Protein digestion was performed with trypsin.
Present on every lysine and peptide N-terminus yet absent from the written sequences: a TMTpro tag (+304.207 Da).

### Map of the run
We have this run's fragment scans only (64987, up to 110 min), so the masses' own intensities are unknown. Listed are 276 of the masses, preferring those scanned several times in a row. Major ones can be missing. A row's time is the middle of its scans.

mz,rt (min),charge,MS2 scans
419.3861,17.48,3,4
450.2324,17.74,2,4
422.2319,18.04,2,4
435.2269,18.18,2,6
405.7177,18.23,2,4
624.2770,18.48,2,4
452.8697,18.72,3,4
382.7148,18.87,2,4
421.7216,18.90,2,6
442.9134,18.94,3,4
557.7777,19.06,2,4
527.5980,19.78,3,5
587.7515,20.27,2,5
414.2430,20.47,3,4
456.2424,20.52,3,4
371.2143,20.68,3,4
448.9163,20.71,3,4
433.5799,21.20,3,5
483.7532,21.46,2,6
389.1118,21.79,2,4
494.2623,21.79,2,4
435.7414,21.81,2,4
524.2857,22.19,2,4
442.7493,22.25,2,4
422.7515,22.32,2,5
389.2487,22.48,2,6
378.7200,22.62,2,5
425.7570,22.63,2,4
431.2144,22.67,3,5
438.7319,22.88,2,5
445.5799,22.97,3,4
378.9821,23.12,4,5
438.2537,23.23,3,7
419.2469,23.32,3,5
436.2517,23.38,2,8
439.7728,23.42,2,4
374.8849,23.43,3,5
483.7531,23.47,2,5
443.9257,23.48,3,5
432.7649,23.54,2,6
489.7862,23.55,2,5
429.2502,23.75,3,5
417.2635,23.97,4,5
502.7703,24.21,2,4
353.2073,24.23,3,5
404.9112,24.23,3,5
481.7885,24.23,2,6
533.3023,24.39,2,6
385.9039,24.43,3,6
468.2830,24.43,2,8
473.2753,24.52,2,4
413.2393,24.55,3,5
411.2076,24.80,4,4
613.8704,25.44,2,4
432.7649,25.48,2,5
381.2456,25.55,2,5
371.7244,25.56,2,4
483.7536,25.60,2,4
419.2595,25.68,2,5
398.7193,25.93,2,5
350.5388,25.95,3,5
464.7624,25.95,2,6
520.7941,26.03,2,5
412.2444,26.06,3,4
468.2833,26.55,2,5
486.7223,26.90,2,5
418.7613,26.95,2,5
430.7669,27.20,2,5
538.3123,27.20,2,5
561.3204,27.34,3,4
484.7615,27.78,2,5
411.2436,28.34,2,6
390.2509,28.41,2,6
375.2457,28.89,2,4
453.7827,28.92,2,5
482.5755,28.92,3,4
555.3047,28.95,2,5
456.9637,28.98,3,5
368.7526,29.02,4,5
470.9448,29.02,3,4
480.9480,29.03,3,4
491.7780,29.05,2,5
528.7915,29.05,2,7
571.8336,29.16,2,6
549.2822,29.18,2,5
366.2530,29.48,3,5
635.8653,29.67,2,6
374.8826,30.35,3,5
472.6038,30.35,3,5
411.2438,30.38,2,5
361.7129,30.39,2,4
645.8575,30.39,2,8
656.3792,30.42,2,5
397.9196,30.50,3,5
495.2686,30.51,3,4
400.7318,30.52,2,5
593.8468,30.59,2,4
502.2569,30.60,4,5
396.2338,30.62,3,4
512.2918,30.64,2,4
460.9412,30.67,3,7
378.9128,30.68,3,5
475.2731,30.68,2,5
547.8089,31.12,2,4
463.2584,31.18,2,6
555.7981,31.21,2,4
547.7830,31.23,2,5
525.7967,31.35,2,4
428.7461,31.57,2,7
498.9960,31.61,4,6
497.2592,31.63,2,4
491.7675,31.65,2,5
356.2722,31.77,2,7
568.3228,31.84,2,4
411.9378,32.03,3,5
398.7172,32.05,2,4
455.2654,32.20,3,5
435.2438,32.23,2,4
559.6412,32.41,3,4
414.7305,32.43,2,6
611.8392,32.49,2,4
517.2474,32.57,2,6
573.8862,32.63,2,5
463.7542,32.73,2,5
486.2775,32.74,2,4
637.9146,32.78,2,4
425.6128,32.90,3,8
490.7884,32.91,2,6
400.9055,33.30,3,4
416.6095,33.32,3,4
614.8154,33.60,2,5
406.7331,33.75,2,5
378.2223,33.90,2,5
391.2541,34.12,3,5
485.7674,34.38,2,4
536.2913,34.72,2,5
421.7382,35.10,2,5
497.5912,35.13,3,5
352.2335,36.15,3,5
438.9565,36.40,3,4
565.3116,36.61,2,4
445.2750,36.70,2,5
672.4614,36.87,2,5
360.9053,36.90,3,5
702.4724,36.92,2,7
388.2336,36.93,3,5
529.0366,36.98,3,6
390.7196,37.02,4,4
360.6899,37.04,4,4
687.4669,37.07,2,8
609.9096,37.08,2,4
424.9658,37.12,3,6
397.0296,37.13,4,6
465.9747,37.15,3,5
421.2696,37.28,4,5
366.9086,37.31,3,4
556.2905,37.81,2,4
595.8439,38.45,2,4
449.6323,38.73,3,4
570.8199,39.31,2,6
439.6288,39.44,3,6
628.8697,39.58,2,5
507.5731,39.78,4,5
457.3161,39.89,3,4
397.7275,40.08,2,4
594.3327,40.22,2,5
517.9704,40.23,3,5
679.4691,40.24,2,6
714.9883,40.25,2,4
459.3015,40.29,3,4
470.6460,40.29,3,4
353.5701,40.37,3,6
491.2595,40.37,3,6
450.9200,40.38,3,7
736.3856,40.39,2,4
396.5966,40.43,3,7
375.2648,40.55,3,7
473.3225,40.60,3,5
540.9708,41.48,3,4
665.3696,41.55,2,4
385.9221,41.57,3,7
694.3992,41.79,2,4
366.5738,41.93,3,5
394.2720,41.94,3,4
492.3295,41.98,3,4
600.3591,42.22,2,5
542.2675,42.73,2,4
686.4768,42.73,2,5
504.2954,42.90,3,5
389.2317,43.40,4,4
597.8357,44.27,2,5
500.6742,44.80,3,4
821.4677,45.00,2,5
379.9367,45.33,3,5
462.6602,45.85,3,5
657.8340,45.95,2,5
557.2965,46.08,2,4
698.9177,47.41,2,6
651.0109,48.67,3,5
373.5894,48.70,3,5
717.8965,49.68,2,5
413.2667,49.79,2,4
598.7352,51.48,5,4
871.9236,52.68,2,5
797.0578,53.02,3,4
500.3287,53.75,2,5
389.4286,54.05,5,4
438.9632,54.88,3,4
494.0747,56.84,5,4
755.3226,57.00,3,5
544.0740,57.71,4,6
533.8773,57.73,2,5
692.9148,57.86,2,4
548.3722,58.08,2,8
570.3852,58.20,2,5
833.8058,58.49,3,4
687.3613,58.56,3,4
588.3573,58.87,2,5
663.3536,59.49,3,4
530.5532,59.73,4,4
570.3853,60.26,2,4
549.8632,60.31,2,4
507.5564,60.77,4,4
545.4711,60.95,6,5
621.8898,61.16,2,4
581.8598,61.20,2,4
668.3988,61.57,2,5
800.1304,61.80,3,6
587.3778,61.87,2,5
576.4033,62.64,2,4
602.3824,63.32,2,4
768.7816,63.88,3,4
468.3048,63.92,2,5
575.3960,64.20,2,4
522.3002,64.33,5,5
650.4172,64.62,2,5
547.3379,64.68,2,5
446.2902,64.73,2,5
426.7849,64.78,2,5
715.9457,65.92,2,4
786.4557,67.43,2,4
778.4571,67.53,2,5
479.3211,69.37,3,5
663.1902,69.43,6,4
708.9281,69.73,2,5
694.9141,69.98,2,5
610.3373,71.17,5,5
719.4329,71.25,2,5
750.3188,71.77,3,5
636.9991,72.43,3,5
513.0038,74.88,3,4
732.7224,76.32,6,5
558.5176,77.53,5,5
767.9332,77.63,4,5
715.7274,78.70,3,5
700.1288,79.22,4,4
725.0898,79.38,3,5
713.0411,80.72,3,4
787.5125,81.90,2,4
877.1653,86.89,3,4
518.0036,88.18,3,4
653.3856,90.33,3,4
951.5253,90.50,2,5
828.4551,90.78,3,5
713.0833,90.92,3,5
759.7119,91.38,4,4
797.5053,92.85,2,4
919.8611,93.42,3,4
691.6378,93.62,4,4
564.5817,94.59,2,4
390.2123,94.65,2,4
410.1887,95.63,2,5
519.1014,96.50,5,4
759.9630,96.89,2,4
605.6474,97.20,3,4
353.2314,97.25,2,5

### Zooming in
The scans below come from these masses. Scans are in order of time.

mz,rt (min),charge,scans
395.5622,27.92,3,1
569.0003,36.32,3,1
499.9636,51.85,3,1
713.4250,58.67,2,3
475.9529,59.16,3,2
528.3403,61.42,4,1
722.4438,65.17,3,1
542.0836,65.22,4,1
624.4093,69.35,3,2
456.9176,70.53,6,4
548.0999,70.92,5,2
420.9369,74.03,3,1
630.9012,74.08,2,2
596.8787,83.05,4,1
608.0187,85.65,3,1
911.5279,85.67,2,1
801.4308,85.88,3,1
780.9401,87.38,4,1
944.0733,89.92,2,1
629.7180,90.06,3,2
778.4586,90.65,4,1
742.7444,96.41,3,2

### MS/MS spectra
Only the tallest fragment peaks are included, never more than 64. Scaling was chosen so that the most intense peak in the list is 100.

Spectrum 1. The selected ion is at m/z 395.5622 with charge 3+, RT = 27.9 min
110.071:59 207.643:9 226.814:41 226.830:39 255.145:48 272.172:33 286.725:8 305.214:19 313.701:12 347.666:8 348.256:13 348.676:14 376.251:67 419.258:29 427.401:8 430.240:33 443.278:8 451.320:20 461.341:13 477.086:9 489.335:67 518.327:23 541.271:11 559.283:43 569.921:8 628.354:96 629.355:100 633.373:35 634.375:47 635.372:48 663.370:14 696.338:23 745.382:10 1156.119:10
Assigned peaks: {"272.172": "y(2)", "430.240": "y(4)", "559.283": "y(5)", "696.338": "y(6)", "348.676": "y(6)(2+)", "376.251": "b(1)", "489.335": "b(2)", "313.701": "b(3)(2+)", "255.145": "y(2)-NH3", "541.271": "y(5)-H2O", "348.256": "a(1)", "461.341": "a(2)", "110.071": "Imm-H", "305.214": "cleaved tag"}
Sequence: AIHEASPR - 0.99

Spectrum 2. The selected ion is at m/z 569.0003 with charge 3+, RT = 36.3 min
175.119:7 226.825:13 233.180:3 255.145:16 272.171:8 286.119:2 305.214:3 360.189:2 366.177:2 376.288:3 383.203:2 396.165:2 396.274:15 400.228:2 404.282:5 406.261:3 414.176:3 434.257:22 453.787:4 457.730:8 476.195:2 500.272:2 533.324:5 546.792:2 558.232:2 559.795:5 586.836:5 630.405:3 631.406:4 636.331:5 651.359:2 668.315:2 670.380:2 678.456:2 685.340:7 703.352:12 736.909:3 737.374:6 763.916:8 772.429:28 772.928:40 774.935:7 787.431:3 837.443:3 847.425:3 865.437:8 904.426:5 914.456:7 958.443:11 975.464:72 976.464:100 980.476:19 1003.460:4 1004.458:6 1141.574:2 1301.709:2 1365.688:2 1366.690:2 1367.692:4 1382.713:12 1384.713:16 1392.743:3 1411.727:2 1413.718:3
Assigned peaks: {"175.119": "y(1)", "678.456": "y(3)", "396.274": "y(4)(2+)", "453.787": "y(5)(2+)", "586.836": "y(7)(2+)", "1301.709": "y(8)", "651.359": "y(8)(2+)", "404.282": "b(1)", "533.324": "b(2)", "670.380": "b(3)", "914.456": "b(5)", "457.730": "b(5)(2+)", "376.288": "a(1)", "305.214": "cleaved tag"}
Sequence: VEHEDIAKR - 0.90

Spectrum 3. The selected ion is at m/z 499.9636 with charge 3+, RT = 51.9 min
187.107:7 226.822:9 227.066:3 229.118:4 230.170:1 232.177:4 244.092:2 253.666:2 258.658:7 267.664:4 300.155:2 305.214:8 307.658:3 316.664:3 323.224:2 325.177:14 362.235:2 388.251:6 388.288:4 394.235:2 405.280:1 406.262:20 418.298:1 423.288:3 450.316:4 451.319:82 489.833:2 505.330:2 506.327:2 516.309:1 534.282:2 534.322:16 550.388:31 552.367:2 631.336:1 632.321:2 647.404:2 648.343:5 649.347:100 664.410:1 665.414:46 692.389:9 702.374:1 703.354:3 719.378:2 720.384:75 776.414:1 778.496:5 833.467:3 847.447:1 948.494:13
Assigned peaks: {"451.319": "y(1)", "550.388": "y(2)", "665.414": "y(3)", "778.496": "y(4)", "406.262": "b(1)", "534.322": "b(2)", "649.347": "b(3)", "720.384": "b(4)", "833.467": "b(5)", "948.494": "b(6)", "647.404": "y(3)-H2O", "516.309": "b(2)-H2O", "631.336": "b(3)-H2O", "632.321": "b(3)-NH3", "702.374": "b(4)-H2O", "703.354": "b(4)-NH3", "506.327": "a(2)", "692.389": "a(4)", "229.118": "internal ID", "244.092": "internal QD", "300.155": "internal DAI", "305.214": "cleaved tag"}
Sequence: TQDAIDVK - 0.99

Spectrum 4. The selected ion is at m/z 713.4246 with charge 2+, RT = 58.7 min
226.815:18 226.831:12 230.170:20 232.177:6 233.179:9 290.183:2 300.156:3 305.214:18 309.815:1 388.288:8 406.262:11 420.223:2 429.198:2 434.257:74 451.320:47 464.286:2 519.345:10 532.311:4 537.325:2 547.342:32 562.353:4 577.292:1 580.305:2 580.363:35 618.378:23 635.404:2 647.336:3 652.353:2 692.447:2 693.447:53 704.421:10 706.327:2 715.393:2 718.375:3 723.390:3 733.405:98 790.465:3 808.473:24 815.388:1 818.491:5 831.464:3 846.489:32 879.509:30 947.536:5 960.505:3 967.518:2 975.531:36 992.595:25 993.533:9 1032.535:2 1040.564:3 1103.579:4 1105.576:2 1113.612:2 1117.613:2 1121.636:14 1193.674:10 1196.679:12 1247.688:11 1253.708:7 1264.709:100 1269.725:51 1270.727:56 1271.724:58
Assigned peaks: {"451.320": "y(1)", "580.363": "y(2)", "693.447": "y(3)", "808.473": "y(4)", "879.509": "y(5)", "992.595": "y(6)", "434.257": "b(1)", "547.342": "b(2)", "618.378": "b(3)", "733.405": "b(4)", "846.489": "b(5)", "975.531": "b(6)", "562.353": "y(2)-H2O", "790.465": "y(4)-H2O", "715.393": "b(4)-H2O", "406.262": "a(1)", "519.345": "a(2)", "818.491": "a(5)", "947.536": "a(6)", "704.421": "parent-H2O(2+)", "300.156": "internal IAD", "429.198": "internal ADIE", "305.214": "cleaved tag"}
Sequence: EIADIEK - 0.75; EIADLEK - 0.20
The I/L forms fit the peaks equally well.

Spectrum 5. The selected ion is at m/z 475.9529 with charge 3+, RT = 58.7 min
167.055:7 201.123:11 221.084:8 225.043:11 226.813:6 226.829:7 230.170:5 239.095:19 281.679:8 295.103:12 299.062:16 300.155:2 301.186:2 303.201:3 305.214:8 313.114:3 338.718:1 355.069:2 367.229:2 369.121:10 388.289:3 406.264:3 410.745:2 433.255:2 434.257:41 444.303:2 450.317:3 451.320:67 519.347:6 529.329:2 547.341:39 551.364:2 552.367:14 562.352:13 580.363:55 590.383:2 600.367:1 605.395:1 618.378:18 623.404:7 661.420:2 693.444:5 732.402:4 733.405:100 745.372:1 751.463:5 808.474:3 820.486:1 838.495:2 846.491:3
Assigned peaks: {"451.320": "y(1)", "580.363": "y(2)", "693.444": "y(3)", "808.474": "y(4)", "434.257": "b(1)", "547.341": "b(2)", "618.378": "b(3)", "733.405": "b(4)", "846.491": "b(5)", "562.352": "y(2)-H2O", "281.679": "y(2)-H2O(2+)", "338.718": "y(3)-NH3(2+)", "529.329": "b(2)-H2O", "600.367": "b(3)-H2O", "406.264": "a(1)", "519.347": "a(2)", "590.383": "a(3)", "300.155": "internal IAD", "305.214": "cleaved tag"}
Sequence: EIADIEK - 0.75; EIADLEK - 0.20
The I/L forms fit the peaks equally well.

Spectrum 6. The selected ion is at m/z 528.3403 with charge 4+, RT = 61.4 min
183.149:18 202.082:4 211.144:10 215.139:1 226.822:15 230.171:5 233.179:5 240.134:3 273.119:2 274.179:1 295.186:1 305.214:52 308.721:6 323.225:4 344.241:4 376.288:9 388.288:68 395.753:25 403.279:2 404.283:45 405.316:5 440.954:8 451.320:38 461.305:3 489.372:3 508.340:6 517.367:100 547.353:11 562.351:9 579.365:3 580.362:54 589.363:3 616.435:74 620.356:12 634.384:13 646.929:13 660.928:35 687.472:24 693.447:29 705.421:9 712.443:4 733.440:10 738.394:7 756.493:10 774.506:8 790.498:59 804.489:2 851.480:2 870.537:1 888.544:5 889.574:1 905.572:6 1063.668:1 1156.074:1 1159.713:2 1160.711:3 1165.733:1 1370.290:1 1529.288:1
Assigned peaks: {"451.320": "y(1)", "580.362": "y(2)", "693.447": "y(3)", "790.498": "y(4)", "395.753": "y(4)(2+)", "712.443": "y(7)(2+)", "404.283": "b(1)", "517.367": "b(2)", "616.435": "b(3)", "687.472": "b(4)", "774.506": "b(5)", "888.544": "b(6)", "660.928": "b(7)(2+)", "562.351": "y(2)-H2O", "756.493": "b(5)-H2O", "870.537": "b(6)-H2O", "376.288": "a(1)", "489.372": "a(2)", "183.149": "internal PL-CO", "202.082": "internal SN", "211.144": "internal PL", "273.119": "internal ASN", "547.353": "internal NK", "634.384": "internal SNK", "705.421": "internal ASNK", "305.214": "cleaved tag"}
Sequence: VIVASNKPLEK - 0.99

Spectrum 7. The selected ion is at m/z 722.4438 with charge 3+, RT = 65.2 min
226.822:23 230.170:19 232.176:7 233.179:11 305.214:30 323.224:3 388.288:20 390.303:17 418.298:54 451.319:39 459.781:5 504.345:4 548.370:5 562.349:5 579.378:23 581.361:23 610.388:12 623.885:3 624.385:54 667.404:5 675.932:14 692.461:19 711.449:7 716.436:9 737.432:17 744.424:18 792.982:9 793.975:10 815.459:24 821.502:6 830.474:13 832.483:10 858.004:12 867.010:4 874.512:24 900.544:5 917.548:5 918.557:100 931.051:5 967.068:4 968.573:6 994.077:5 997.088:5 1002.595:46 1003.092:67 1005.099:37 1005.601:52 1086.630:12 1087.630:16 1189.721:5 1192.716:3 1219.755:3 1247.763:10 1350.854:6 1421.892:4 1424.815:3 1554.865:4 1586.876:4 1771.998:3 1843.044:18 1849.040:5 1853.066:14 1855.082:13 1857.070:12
Assigned peaks: {"451.319": "y(1)", "579.378": "y(2)", "692.461": "y(3)", "821.502": "y(4)", "918.557": "y(5)", "459.781": "y(5)(2+)", "1350.854": "y(6)", "675.932": "y(6)(2+)", "1421.892": "y(7)", "711.449": "y(7)(2+)", "792.982": "y(8)(2+)", "874.512": "y(9)(2+)", "418.298": "b(1)", "581.361": "b(2)", "744.424": "b(3)", "815.459": "b(4)", "1247.763": "b(5)", "624.385": "b(5)(2+)", "737.432": "b(7)(2+)", "793.975": "b(8)(2+)", "858.004": "b(9)(2+)", "562.349": "y(2)-NH3", "900.544": "y(5)-H2O", "390.303": "a(1)", "716.436": "parent-H2O(3+)", "504.345": "internal AK", "667.404": "internal YAK", "830.474": "internal YYAK", "305.214": "cleaved tag"}
Sequence: IYYAKPELQK - 0.50; IYYAKPEIQK - 0.50
The I/L forms fit the peaks equally well.

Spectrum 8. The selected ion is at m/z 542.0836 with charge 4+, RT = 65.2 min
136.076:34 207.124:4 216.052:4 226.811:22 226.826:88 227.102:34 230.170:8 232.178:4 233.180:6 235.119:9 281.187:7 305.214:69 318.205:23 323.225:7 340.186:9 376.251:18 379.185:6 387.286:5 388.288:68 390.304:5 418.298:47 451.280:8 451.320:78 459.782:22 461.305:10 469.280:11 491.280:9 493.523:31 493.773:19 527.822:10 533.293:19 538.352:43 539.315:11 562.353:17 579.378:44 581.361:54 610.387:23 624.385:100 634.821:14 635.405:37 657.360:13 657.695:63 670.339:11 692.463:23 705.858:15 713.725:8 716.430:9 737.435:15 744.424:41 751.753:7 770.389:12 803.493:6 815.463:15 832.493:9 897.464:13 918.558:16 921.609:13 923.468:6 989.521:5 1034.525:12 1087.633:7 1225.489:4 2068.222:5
Assigned peaks: {"451.320": "y(1)", "579.378": "y(2)", "692.463": "y(3)", "918.558": "y(5)", "459.782": "y(5)(2+)", "418.298": "b(1)", "581.361": "b(2)", "744.424": "b(3)", "815.463": "b(4)", "624.385": "b(5)(2+)", "737.435": "b(7)(2+)", "562.353": "y(2)-NH3", "803.493": "y(4)-H2O", "390.304": "a(1)", "716.430": "a(3)", "340.186": "internal PEL", "136.076": "Imm-Y", "305.214": "cleaved tag"}
Sequence: IYYAKPELQK - 0.50; IYYAKPEIQK - 0.50
The I/L forms fit the peaks equally well.

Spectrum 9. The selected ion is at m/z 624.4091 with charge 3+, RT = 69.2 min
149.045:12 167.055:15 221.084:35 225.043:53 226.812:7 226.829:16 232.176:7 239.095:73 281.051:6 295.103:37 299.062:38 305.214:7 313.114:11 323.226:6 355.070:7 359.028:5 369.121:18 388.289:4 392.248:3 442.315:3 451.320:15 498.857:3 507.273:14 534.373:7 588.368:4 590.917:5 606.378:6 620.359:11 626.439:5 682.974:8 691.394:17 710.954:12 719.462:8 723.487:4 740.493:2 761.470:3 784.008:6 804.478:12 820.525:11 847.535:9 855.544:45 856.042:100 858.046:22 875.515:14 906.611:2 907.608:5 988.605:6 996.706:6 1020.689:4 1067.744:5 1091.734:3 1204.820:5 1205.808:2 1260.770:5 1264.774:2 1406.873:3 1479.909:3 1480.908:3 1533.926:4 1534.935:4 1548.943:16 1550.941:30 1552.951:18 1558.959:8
Assigned peaks: {"451.320": "y(1)", "442.315": "y(2)(2+)", "996.706": "y(3)", "498.857": "y(3)(2+)", "1067.744": "y(4)", "534.373": "y(4)(2+)", "590.917": "y(5)(2+)", "626.439": "y(6)(2+)", "682.974": "y(7)(2+)", "740.493": "y(8)(2+)", "392.248": "b(1)", "507.273": "b(2)", "620.359": "b(3)", "691.394": "b(4)", "804.478": "b(5)", "875.515": "b(6)", "988.605": "b(7)", "710.954": "b(8)(2+)", "305.214": "cleaved tag"}
Sequence: SDLALALKK - 0.98

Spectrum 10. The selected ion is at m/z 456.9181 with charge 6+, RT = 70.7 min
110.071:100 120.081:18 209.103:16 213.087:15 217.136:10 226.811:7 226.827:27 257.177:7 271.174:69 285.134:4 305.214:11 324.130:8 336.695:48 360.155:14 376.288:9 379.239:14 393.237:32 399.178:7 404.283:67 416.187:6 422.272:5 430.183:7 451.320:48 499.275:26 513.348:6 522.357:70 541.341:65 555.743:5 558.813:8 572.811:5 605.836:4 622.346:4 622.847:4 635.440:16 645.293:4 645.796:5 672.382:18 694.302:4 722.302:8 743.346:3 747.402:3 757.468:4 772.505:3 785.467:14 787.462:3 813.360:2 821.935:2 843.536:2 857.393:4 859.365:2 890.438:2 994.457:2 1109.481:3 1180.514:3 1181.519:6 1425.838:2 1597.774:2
Assigned peaks: {"451.320": "y(1)", "522.357": "y(2)", "635.440": "y(3)", "772.505": "y(4)", "843.536": "y(5)", "422.272": "y(5)(2+)", "747.402": "y(10)(2+)", "404.283": "b(1)", "541.341": "b(2)", "271.174": "b(2)(2+)", "672.382": "b(3)", "336.695": "b(3)(2+)", "785.467": "b(4)", "393.237": "b(4)(2+)", "499.275": "b(6)(2+)", "572.811": "b(7)(2+)", "622.346": "b(8)(2+)", "376.288": "a(1)", "513.348": "a(2)", "757.468": "a(4)", "209.103": "internal AH", "213.087": "internal PD", "285.134": "internal HF", "360.155": "internal PDF", "743.346": "internal PDFVHF", "110.071": "Imm-H", "120.081": "Imm-F", "305.214": "cleaved tag", "622.847": "b(8)(2+) isotope"}
Sequence: VHMLPDFVHFN(deam)HNAHIAK - 0.75; VHMLPDFVHFNHN(deam)AHIAK - 0.20
Localization is not certain.

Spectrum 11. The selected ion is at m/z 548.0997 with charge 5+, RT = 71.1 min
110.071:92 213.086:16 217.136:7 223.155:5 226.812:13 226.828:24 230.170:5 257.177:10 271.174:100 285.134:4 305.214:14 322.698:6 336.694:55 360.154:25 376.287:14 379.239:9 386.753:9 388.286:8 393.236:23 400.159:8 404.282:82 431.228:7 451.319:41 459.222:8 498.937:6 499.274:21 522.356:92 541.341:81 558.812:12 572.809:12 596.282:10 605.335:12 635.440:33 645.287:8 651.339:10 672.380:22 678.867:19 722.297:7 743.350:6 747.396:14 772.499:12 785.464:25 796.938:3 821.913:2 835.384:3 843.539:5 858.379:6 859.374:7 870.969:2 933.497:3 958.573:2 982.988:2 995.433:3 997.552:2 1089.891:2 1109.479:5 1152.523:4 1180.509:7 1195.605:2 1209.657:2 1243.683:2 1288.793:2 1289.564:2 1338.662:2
Assigned peaks: {"451.319": "y(1)", "522.356": "y(2)", "635.440": "y(3)", "772.499": "y(4)", "386.753": "y(4)(2+)", "843.539": "y(5)", "1209.657": "y(8)", "605.335": "y(8)(2+)", "678.867": "y(9)(2+)", "747.396": "y(10)(2+)", "796.938": "y(11)(2+)", "651.339": "y(14)(3+)", "404.282": "b(1)", "541.341": "b(2)", "271.174": "b(2)(2+)", "672.380": "b(3)", "336.694": "b(3)(2+)", "785.464": "b(4)", "393.236": "b(4)(2+)", "997.552": "b(6)", "499.274": "b(6)(2+)", "572.809": "b(7)(2+)", "1243.683": "b(8)", "982.988": "b(14)(2+)", "376.287": "a(1)", "213.086": "internal PD", "285.134": "internal HF", "360.154": "internal PDF", "459.222": "internal PDFV", "596.282": "internal PDFVH", "743.350": "internal PDFVHF", "110.071": "Imm-H", "305.214": "cleaved tag"}
Sequence: VHMLPDFVHFNHN(deam)AHIAK - 0.55; VHMLPDFVHFN(deam)HNAHIAK - 0.40
Localization is not certain.

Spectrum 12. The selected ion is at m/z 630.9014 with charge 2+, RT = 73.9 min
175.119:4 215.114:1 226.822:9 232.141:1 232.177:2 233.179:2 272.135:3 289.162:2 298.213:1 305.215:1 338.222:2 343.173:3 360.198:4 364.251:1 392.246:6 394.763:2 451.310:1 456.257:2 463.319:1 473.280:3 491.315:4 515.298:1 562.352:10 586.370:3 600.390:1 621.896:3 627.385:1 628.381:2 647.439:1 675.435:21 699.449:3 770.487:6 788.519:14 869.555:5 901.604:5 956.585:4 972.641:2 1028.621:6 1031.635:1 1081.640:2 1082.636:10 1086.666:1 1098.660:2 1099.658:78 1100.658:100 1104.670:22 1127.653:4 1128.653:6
Assigned peaks: {"175.119": "y(1)", "232.141": "y(2)", "289.162": "y(3)", "360.198": "y(4)", "473.280": "y(5)", "586.370": "y(6)", "699.449": "y(7)", "770.487": "y(8)", "869.555": "y(9)", "392.246": "b(1)", "491.315": "b(2)", "562.352": "b(3)", "675.435": "b(4)", "788.519": "b(5)", "901.604": "b(6)", "972.641": "b(7)", "215.114": "y(2)-NH3", "272.135": "y(3)-NH3", "343.173": "y(4)-NH3", "456.257": "y(5)-NH3", "364.251": "a(1)", "463.319": "a(2)", "647.439": "a(4)", "621.896": "parent-H2O(2+)", "298.213": "internal ALI", "305.215": "cleaved tag"}
Sequence: SVALILAGGR - 0.99

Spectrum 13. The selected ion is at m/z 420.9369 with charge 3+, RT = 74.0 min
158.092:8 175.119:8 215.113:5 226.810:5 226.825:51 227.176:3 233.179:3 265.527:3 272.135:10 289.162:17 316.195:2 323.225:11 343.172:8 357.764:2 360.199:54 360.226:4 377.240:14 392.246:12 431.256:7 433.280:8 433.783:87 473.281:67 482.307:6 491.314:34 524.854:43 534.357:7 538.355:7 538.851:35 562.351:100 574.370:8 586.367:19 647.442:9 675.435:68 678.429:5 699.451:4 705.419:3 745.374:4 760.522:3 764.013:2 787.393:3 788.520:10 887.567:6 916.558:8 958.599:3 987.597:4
The same neutral mass as scan 12, at another charge and at about the same time. Recurring here: scan 12's b(4), b(5), y(1), y(3), y(4), y(5), y(6) and y(7).
Assigned peaks: {"175.119": "y(1)", "289.162": "y(3)", "360.199": "y(4)", "473.281": "y(5)", "586.367": "y(6)", "699.451": "y(7)", "392.246": "b(1)", "491.314": "b(2)", "562.351": "b(3)", "675.435": "b(4)", "788.520": "b(5)", "158.092": "y(1)-NH3", "215.113": "y(2)-NH3", "272.135": "y(3)-NH3", "343.172": "y(4)-NH3", "534.357": "a(3)", "647.442": "a(4)", "760.522": "a(5)", "227.176": "internal LI"}
Sequence: SVALILAGGR - 0.99

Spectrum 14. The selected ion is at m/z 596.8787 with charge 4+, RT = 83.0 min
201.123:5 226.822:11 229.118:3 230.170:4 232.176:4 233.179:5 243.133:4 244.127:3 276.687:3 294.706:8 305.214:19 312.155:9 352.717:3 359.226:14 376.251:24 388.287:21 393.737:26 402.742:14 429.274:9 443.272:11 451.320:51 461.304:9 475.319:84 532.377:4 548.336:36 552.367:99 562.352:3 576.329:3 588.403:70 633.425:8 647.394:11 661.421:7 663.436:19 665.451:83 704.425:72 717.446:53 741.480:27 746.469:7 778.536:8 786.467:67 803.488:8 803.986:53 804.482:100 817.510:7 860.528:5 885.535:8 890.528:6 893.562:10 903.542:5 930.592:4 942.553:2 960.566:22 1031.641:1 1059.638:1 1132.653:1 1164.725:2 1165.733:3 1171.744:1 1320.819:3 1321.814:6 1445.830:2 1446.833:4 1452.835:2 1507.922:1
Assigned peaks: {"451.320": "y(1)", "552.367": "y(2)", "276.687": "y(2)(2+)", "665.451": "y(3)", "778.536": "y(4)", "893.562": "y(5)", "663.436": "y(6)(2+)", "741.480": "y(8)(2+)", "376.251": "b(1)", "475.319": "b(2)", "588.403": "b(3)", "717.446": "b(4)", "804.482": "b(5)", "903.542": "b(6)", "960.566": "b(7)", "1059.638": "b(8)", "746.469": "b(9)(2+)", "803.986": "b(10)(2+)", "860.528": "b(11)(2+)", "786.467": "b(5)-H2O", "885.535": "b(6)-H2O", "942.553": "b(7)-H2O", "1031.641": "a(8)", "201.123": "internal DI-CO", "229.118": "internal DI", "243.133": "internal LE", "244.127": "internal SVG", "532.377": "internal VK", "548.336": "internal KD", "661.421": "internal KDI", "704.425": "internal GVKD", "305.214": "cleaved tag"}
Sequence: AVLESVGVKDILTK - 0.99

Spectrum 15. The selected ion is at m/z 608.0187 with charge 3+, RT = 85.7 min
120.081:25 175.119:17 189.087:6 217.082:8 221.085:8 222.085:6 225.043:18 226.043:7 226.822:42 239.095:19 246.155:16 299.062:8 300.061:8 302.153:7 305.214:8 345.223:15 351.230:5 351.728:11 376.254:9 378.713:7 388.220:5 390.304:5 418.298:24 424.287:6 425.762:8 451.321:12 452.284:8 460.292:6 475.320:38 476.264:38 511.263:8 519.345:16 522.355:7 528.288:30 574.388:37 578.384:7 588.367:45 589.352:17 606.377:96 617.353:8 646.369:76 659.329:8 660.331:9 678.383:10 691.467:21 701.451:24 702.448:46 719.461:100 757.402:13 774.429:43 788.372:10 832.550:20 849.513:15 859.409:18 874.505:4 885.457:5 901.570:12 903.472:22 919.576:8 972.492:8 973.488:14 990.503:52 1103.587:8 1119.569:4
Assigned peaks: {"175.119": "y(1)", "246.155": "y(2)", "345.223": "y(3)", "476.264": "y(4)", "589.352": "y(5)", "646.369": "y(6)", "774.429": "y(7)", "903.472": "y(8)", "990.503": "y(9)", "1103.587": "y(10)", "418.298": "b(1)", "519.345": "b(2)", "606.377": "b(3)", "719.461": "b(4)", "832.550": "b(5)", "919.576": "b(6)", "757.402": "y(7)-NH3", "885.457": "y(8)-H2O", "972.492": "y(9)-H2O", "588.367": "b(3)-H2O", "701.451": "b(4)-H2O", "901.570": "b(6)-H2O", "390.304": "a(1)", "578.384": "a(3)", "691.467": "a(4)", "189.087": "internal TS", "217.082": "internal SE", "302.153": "internal GIM", "305.214": "cleaved tag"}
Sequence: LTSLLSEQGIMVAR - 0.99
Probable co-eluting peptide: AVVQFLAEMPGQAR (3+), giving b(2) 475.320, y(5) 528.288, b(3) 574.388, y(6) 659.329, b(4) 702.448, y(7) 788.372, b(5) 849.513, y(8) 859.409

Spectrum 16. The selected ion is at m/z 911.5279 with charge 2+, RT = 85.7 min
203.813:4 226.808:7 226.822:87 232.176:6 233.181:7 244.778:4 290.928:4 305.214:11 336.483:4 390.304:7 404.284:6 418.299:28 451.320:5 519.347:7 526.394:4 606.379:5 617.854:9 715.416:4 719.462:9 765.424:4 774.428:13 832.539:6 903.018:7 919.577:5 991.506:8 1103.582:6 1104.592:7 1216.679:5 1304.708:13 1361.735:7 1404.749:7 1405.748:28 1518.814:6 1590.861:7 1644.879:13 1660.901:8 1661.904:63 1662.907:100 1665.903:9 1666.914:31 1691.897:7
The same neutral mass as scan 15, in a different charge state and at about the same time. The peaks in common include that scan's b(1), b(2), b(3), b(4), b(5), b(6), y(7) and y(10).
Assigned peaks: {"774.428": "y(7)", "1103.582": "y(10)", "1216.679": "y(11)", "1404.749": "y(13)", "418.299": "b(1)", "519.347": "b(2)", "606.379": "b(3)", "719.462": "b(4)", "832.539": "b(5)", "919.577": "b(6)", "390.304": "a(1)", "903.018": "parent-NH3(2+)", "305.214": "cleaved tag", "1104.592": "y(10) isotope"}
Sequence: LTSLLSEQGIMVAR - 0.99

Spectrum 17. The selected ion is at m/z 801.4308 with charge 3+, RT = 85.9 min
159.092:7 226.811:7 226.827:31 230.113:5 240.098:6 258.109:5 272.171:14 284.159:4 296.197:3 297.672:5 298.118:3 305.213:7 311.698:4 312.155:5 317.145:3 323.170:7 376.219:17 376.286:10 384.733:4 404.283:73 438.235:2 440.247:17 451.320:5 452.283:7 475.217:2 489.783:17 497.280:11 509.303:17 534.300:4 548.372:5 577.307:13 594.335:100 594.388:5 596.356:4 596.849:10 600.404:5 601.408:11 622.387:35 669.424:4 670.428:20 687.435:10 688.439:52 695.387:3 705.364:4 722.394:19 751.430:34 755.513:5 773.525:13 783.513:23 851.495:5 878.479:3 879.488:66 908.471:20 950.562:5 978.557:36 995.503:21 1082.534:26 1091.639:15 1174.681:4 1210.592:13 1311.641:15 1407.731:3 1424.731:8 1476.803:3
Assigned peaks: {"272.171": "y(2)", "497.280": "y(4)", "594.335": "y(5)", "297.672": "y(5)(2+)", "722.394": "y(6)", "908.471": "y(7)", "995.503": "y(8)", "1082.534": "y(9)", "1210.592": "y(10)", "1311.641": "y(11)", "1424.731": "y(12)", "452.283": "b(1)", "509.303": "b(2)", "622.387": "b(3)", "751.430": "b(4)", "879.488": "b(5)", "978.557": "b(6)", "1091.639": "b(7)", "577.307": "y(5)-NH3", "705.364": "y(6)-NH3", "1174.681": "b(8)-H2O", "1476.803": "b(11)-H2O", "594.388": "a(3)", "851.495": "a(5)", "950.562": "a(6)", "230.113": "internal TQ", "240.098": "internal EQ-H2O", "258.109": "internal EQ", "317.145": "internal TQS", "323.170": "internal QPP", "159.092": "Imm-W", "305.213": "cleaved tag"}
Sequence: FGLEQVLTQSSWQPPQPR - 0.99

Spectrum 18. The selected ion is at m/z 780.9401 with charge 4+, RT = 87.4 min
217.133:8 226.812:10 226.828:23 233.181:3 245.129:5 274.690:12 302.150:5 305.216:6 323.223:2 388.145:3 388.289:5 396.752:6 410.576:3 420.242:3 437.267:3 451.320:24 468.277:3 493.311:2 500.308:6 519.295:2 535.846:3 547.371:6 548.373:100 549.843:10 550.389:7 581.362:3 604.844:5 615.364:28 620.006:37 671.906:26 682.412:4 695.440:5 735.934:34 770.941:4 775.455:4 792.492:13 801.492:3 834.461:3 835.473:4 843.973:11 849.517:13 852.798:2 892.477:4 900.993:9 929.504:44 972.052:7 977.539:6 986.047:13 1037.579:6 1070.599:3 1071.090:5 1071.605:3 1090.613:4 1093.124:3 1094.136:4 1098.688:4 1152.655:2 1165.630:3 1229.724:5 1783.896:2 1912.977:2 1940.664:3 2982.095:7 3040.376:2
Assigned peaks: {"451.320": "y(1)", "548.373": "y(2)", "274.690": "y(2)(2+)", "695.440": "y(3)", "792.492": "y(4)", "396.752": "y(4)(2+)", "849.517": "y(5)", "1037.579": "y(7)", "519.295": "y(7)(2+)", "420.242": "b(1)", "500.308": "b(3)(2+)", "1098.688": "b(4)", "549.843": "b(4)(2+)", "1229.724": "b(5)", "615.364": "b(5)(2+)", "671.906": "b(6)(2+)", "735.934": "b(7)(2+)", "843.973": "b(9)(2+)", "900.993": "b(10)(2+)", "929.504": "b(11)(2+)", "986.047": "b(12)(2+)", "1071.090": "b(14)(2+)", "770.941": "b(8)-NH3(2+)", "892.477": "b(10)-NH3(2+)", "977.539": "b(12)-NH3(2+)", "217.133": "internal PF-CO", "245.129": "internal PF", "302.150": "internal GPF", "388.145": "internal SENG", "305.216": "cleaved tag"}
Sequence: DKFVMLQSENGLLGMGPFPK - 0.99

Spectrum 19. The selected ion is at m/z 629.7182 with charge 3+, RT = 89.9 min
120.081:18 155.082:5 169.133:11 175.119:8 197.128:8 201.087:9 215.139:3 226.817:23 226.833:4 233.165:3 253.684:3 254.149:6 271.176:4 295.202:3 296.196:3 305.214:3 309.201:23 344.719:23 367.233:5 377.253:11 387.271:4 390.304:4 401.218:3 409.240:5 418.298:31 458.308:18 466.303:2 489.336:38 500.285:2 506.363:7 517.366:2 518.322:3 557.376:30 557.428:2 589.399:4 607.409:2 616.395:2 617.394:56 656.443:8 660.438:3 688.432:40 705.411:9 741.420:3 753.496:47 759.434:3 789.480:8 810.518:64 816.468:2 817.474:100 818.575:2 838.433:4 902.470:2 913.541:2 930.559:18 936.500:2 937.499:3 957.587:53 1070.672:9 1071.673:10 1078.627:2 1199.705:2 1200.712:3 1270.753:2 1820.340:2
Assigned peaks: {"175.119": "y(1)", "387.271": "y(3)", "458.308": "y(4)", "557.376": "y(5)", "656.443": "y(6)", "753.496": "y(7)", "377.253": "y(7)(2+)", "810.518": "y(8)", "957.587": "y(9)", "1070.672": "y(10)", "1199.705": "y(11)", "1270.753": "y(12)", "418.298": "b(1)", "489.336": "b(2)", "617.394": "b(3)", "688.432": "b(4)", "817.474": "b(5)", "930.559": "b(6)", "271.176": "y(2)-NH3", "390.304": "a(1)", "589.399": "a(3)", "660.438": "a(4)", "789.480": "a(5)", "155.082": "internal GP", "169.133": "internal PV-CO", "197.128": "internal PV", "201.087": "internal AE", "254.149": "internal GPV", "296.196": "internal PVV", "367.233": "internal PVVA", "401.218": "internal FGPV", "466.303": "internal PVVAV", "120.081": "Imm-F", "305.214": "cleaved tag", "1071.673": "y(10) isotope", "1200.712": "y(11) isotope"}
Sequence: LAQAEIFGPVVAVIR - 0.99

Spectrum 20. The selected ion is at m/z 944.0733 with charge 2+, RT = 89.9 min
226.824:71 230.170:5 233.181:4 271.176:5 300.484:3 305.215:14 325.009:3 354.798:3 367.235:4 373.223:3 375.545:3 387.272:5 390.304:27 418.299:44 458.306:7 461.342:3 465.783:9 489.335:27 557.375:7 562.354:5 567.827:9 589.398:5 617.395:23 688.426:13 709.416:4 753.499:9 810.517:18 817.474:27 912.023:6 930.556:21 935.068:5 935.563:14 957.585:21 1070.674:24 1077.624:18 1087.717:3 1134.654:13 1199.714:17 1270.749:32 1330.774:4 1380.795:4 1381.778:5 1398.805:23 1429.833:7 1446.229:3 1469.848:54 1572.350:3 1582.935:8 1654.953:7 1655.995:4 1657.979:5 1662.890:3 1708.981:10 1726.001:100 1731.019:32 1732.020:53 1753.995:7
The same neutral mass as scan 19, in a different charge state and at about the same time. Recurring here: scan 19's y(4), y(5), y(7), y(8), y(9), y(10), y(11) and y(12).
Assigned peaks: {"387.272": "y(3)", "458.306": "y(4)", "557.375": "y(5)", "753.499": "y(7)", "810.517": "y(8)", "957.585": "y(9)", "1070.674": "y(10)", "1199.714": "y(11)", "1270.749": "y(12)", "1398.805": "y(13)", "1469.848": "y(14)", "418.299": "b(1)", "489.335": "b(2)", "617.395": "b(3)", "688.426": "b(4)", "817.474": "b(5)", "930.556": "b(6)", "1077.624": "b(7)", "1134.654": "b(8)", "1330.774": "b(10)", "1429.833": "b(11)", "271.176": "y(2)-NH3", "1380.795": "y(13)-H2O", "1381.778": "y(13)-NH3", "1582.935": "b(13)-NH3", "390.304": "a(1)", "461.342": "a(2)", "589.398": "a(3)", "935.068": "parent-H2O(2+)", "935.563": "parent-NH3(2+)", "367.235": "internal PVVA", "305.215": "cleaved tag"}
Sequence: LAQAEIFGPVVAVIR - 0.99

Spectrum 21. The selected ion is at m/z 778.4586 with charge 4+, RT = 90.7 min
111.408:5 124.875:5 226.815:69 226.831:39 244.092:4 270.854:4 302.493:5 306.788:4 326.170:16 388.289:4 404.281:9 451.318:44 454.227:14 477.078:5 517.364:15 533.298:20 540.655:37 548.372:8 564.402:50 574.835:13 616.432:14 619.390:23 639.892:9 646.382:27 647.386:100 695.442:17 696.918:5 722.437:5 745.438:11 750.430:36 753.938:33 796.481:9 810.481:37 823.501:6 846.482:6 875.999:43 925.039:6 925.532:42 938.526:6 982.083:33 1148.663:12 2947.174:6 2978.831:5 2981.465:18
Assigned peaks: {"451.318": "y(1)", "564.402": "y(2)", "695.442": "y(3)", "823.501": "y(4)", "938.526": "y(5)", "1148.663": "y(7)", "574.835": "y(7)(2+)", "404.281": "b(1)", "517.364": "b(2)", "616.432": "b(3)", "846.482": "b(5)", "639.892": "b(6)(2+)", "696.918": "b(8)(2+)", "753.938": "b(9)(2+)", "810.481": "b(10)(2+)", "875.999": "b(11)(2+)", "925.532": "b(12)(2+)", "982.083": "b(13)(2+)", "244.092": "internal DQ", "326.170": "internal PLD", "454.227": "internal PLDQ"}
Sequence: VLVN(deam)DKGGNLMVLPLDQMLK - 0.98

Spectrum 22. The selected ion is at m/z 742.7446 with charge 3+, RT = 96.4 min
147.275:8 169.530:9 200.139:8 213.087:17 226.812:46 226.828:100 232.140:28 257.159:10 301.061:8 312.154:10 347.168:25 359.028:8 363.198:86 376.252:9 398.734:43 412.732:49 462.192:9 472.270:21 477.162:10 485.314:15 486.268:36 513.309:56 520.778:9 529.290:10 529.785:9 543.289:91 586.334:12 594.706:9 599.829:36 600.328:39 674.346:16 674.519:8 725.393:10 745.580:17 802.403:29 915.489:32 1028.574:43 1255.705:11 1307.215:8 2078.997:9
Assigned peaks: {"232.140": "y(2)", "347.168": "y(3)", "462.192": "y(4)", "674.346": "y(6)", "802.403": "y(7)", "915.489": "y(8)", "1028.574": "y(9)", "1255.705": "y(11)", "376.252": "b(1)", "513.309": "b(2)", "257.159": "b(2)(2+)", "725.393": "b(4)", "363.198": "b(4)(2+)", "412.732": "b(5)(2+)", "486.268": "b(6)(2+)", "543.289": "b(7)(2+)", "599.829": "b(8)(2+)", "485.314": "a(2)", "213.087": "internal PD", "312.154": "internal PDV", "600.328": "b(8)(2+) isotope"}
Sequence: AHPDVFNILLQVLDDGR - 0.99

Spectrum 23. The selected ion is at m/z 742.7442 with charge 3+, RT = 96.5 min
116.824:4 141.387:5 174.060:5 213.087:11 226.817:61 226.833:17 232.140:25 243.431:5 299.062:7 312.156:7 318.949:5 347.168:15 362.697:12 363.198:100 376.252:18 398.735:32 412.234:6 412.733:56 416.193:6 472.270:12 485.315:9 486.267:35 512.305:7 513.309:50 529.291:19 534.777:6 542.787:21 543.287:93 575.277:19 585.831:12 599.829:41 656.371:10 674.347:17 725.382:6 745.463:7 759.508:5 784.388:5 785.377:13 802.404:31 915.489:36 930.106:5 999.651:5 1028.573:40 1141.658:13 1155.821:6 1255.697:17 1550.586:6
The same precursor as scan 22 and at about the same time. Shared peaks include scan 22's b(8)(2+), y(2), y(3), y(6), y(7), y(8), y(9) and y(11).
Assigned peaks: {"232.140": "y(2)", "347.168": "y(3)", "575.277": "y(5)", "674.347": "y(6)", "802.404": "y(7)", "915.489": "y(8)", "1028.573": "y(9)", "1141.658": "y(10)", "1255.697": "y(11)", "376.252": "b(1)", "513.309": "b(2)", "725.382": "b(4)", "363.198": "b(4)(2+)", "412.733": "b(5)(2+)", "486.267": "b(6)(2+)", "543.287": "b(7)(2+)", "599.829": "b(8)(2+)", "656.371": "b(9)(2+)", "784.388": "y(7)-H2O", "785.377": "y(7)-NH3", "534.777": "b(7)-NH3(2+)", "485.315": "a(2)", "213.087": "internal PD", "312.156": "internal PDV"}
Sequence: AHPDVFNILLQVLDDGR - 0.99

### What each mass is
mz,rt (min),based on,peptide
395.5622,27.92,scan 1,AIHEASPR
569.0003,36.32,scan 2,VEHEDIAKR
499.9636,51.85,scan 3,TQDAIDVK
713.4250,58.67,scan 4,EIADIEK (I or L uncertain)
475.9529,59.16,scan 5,EIADIEK (I or L uncertain)
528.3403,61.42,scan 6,VIVASNKPLEK
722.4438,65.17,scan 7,IYYAKPELQK (I or L uncertain)
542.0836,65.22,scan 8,IYYAKPELQK (I or L uncertain)
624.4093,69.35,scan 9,SDLALALKK
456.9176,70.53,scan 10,VHMLPDFVHFN(deam)HNAHIAK (site uncertain)
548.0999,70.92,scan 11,VHMLPDFVHFNHN(deam)AHIAK (site uncertain)
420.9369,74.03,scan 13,SVALILAGGR
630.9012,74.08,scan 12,SVALILAGGR
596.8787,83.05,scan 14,AVLESVGVKDILTK
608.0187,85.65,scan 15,LTSLLSEQGIMVAR
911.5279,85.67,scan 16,LTSLLSEQGIMVAR
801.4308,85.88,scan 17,FGLEQVLTQSSWQPPQPR
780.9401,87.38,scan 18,DKFVMLQSENGLLGMGPFPK
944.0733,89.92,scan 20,LAQAEIFGPVVAVIR
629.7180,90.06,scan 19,LAQAEIFGPVVAVIR
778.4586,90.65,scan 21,VLVN(deam)DKGGNLMVLPLDQMLK
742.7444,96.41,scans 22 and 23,AHPDVFNILLQVLDDGR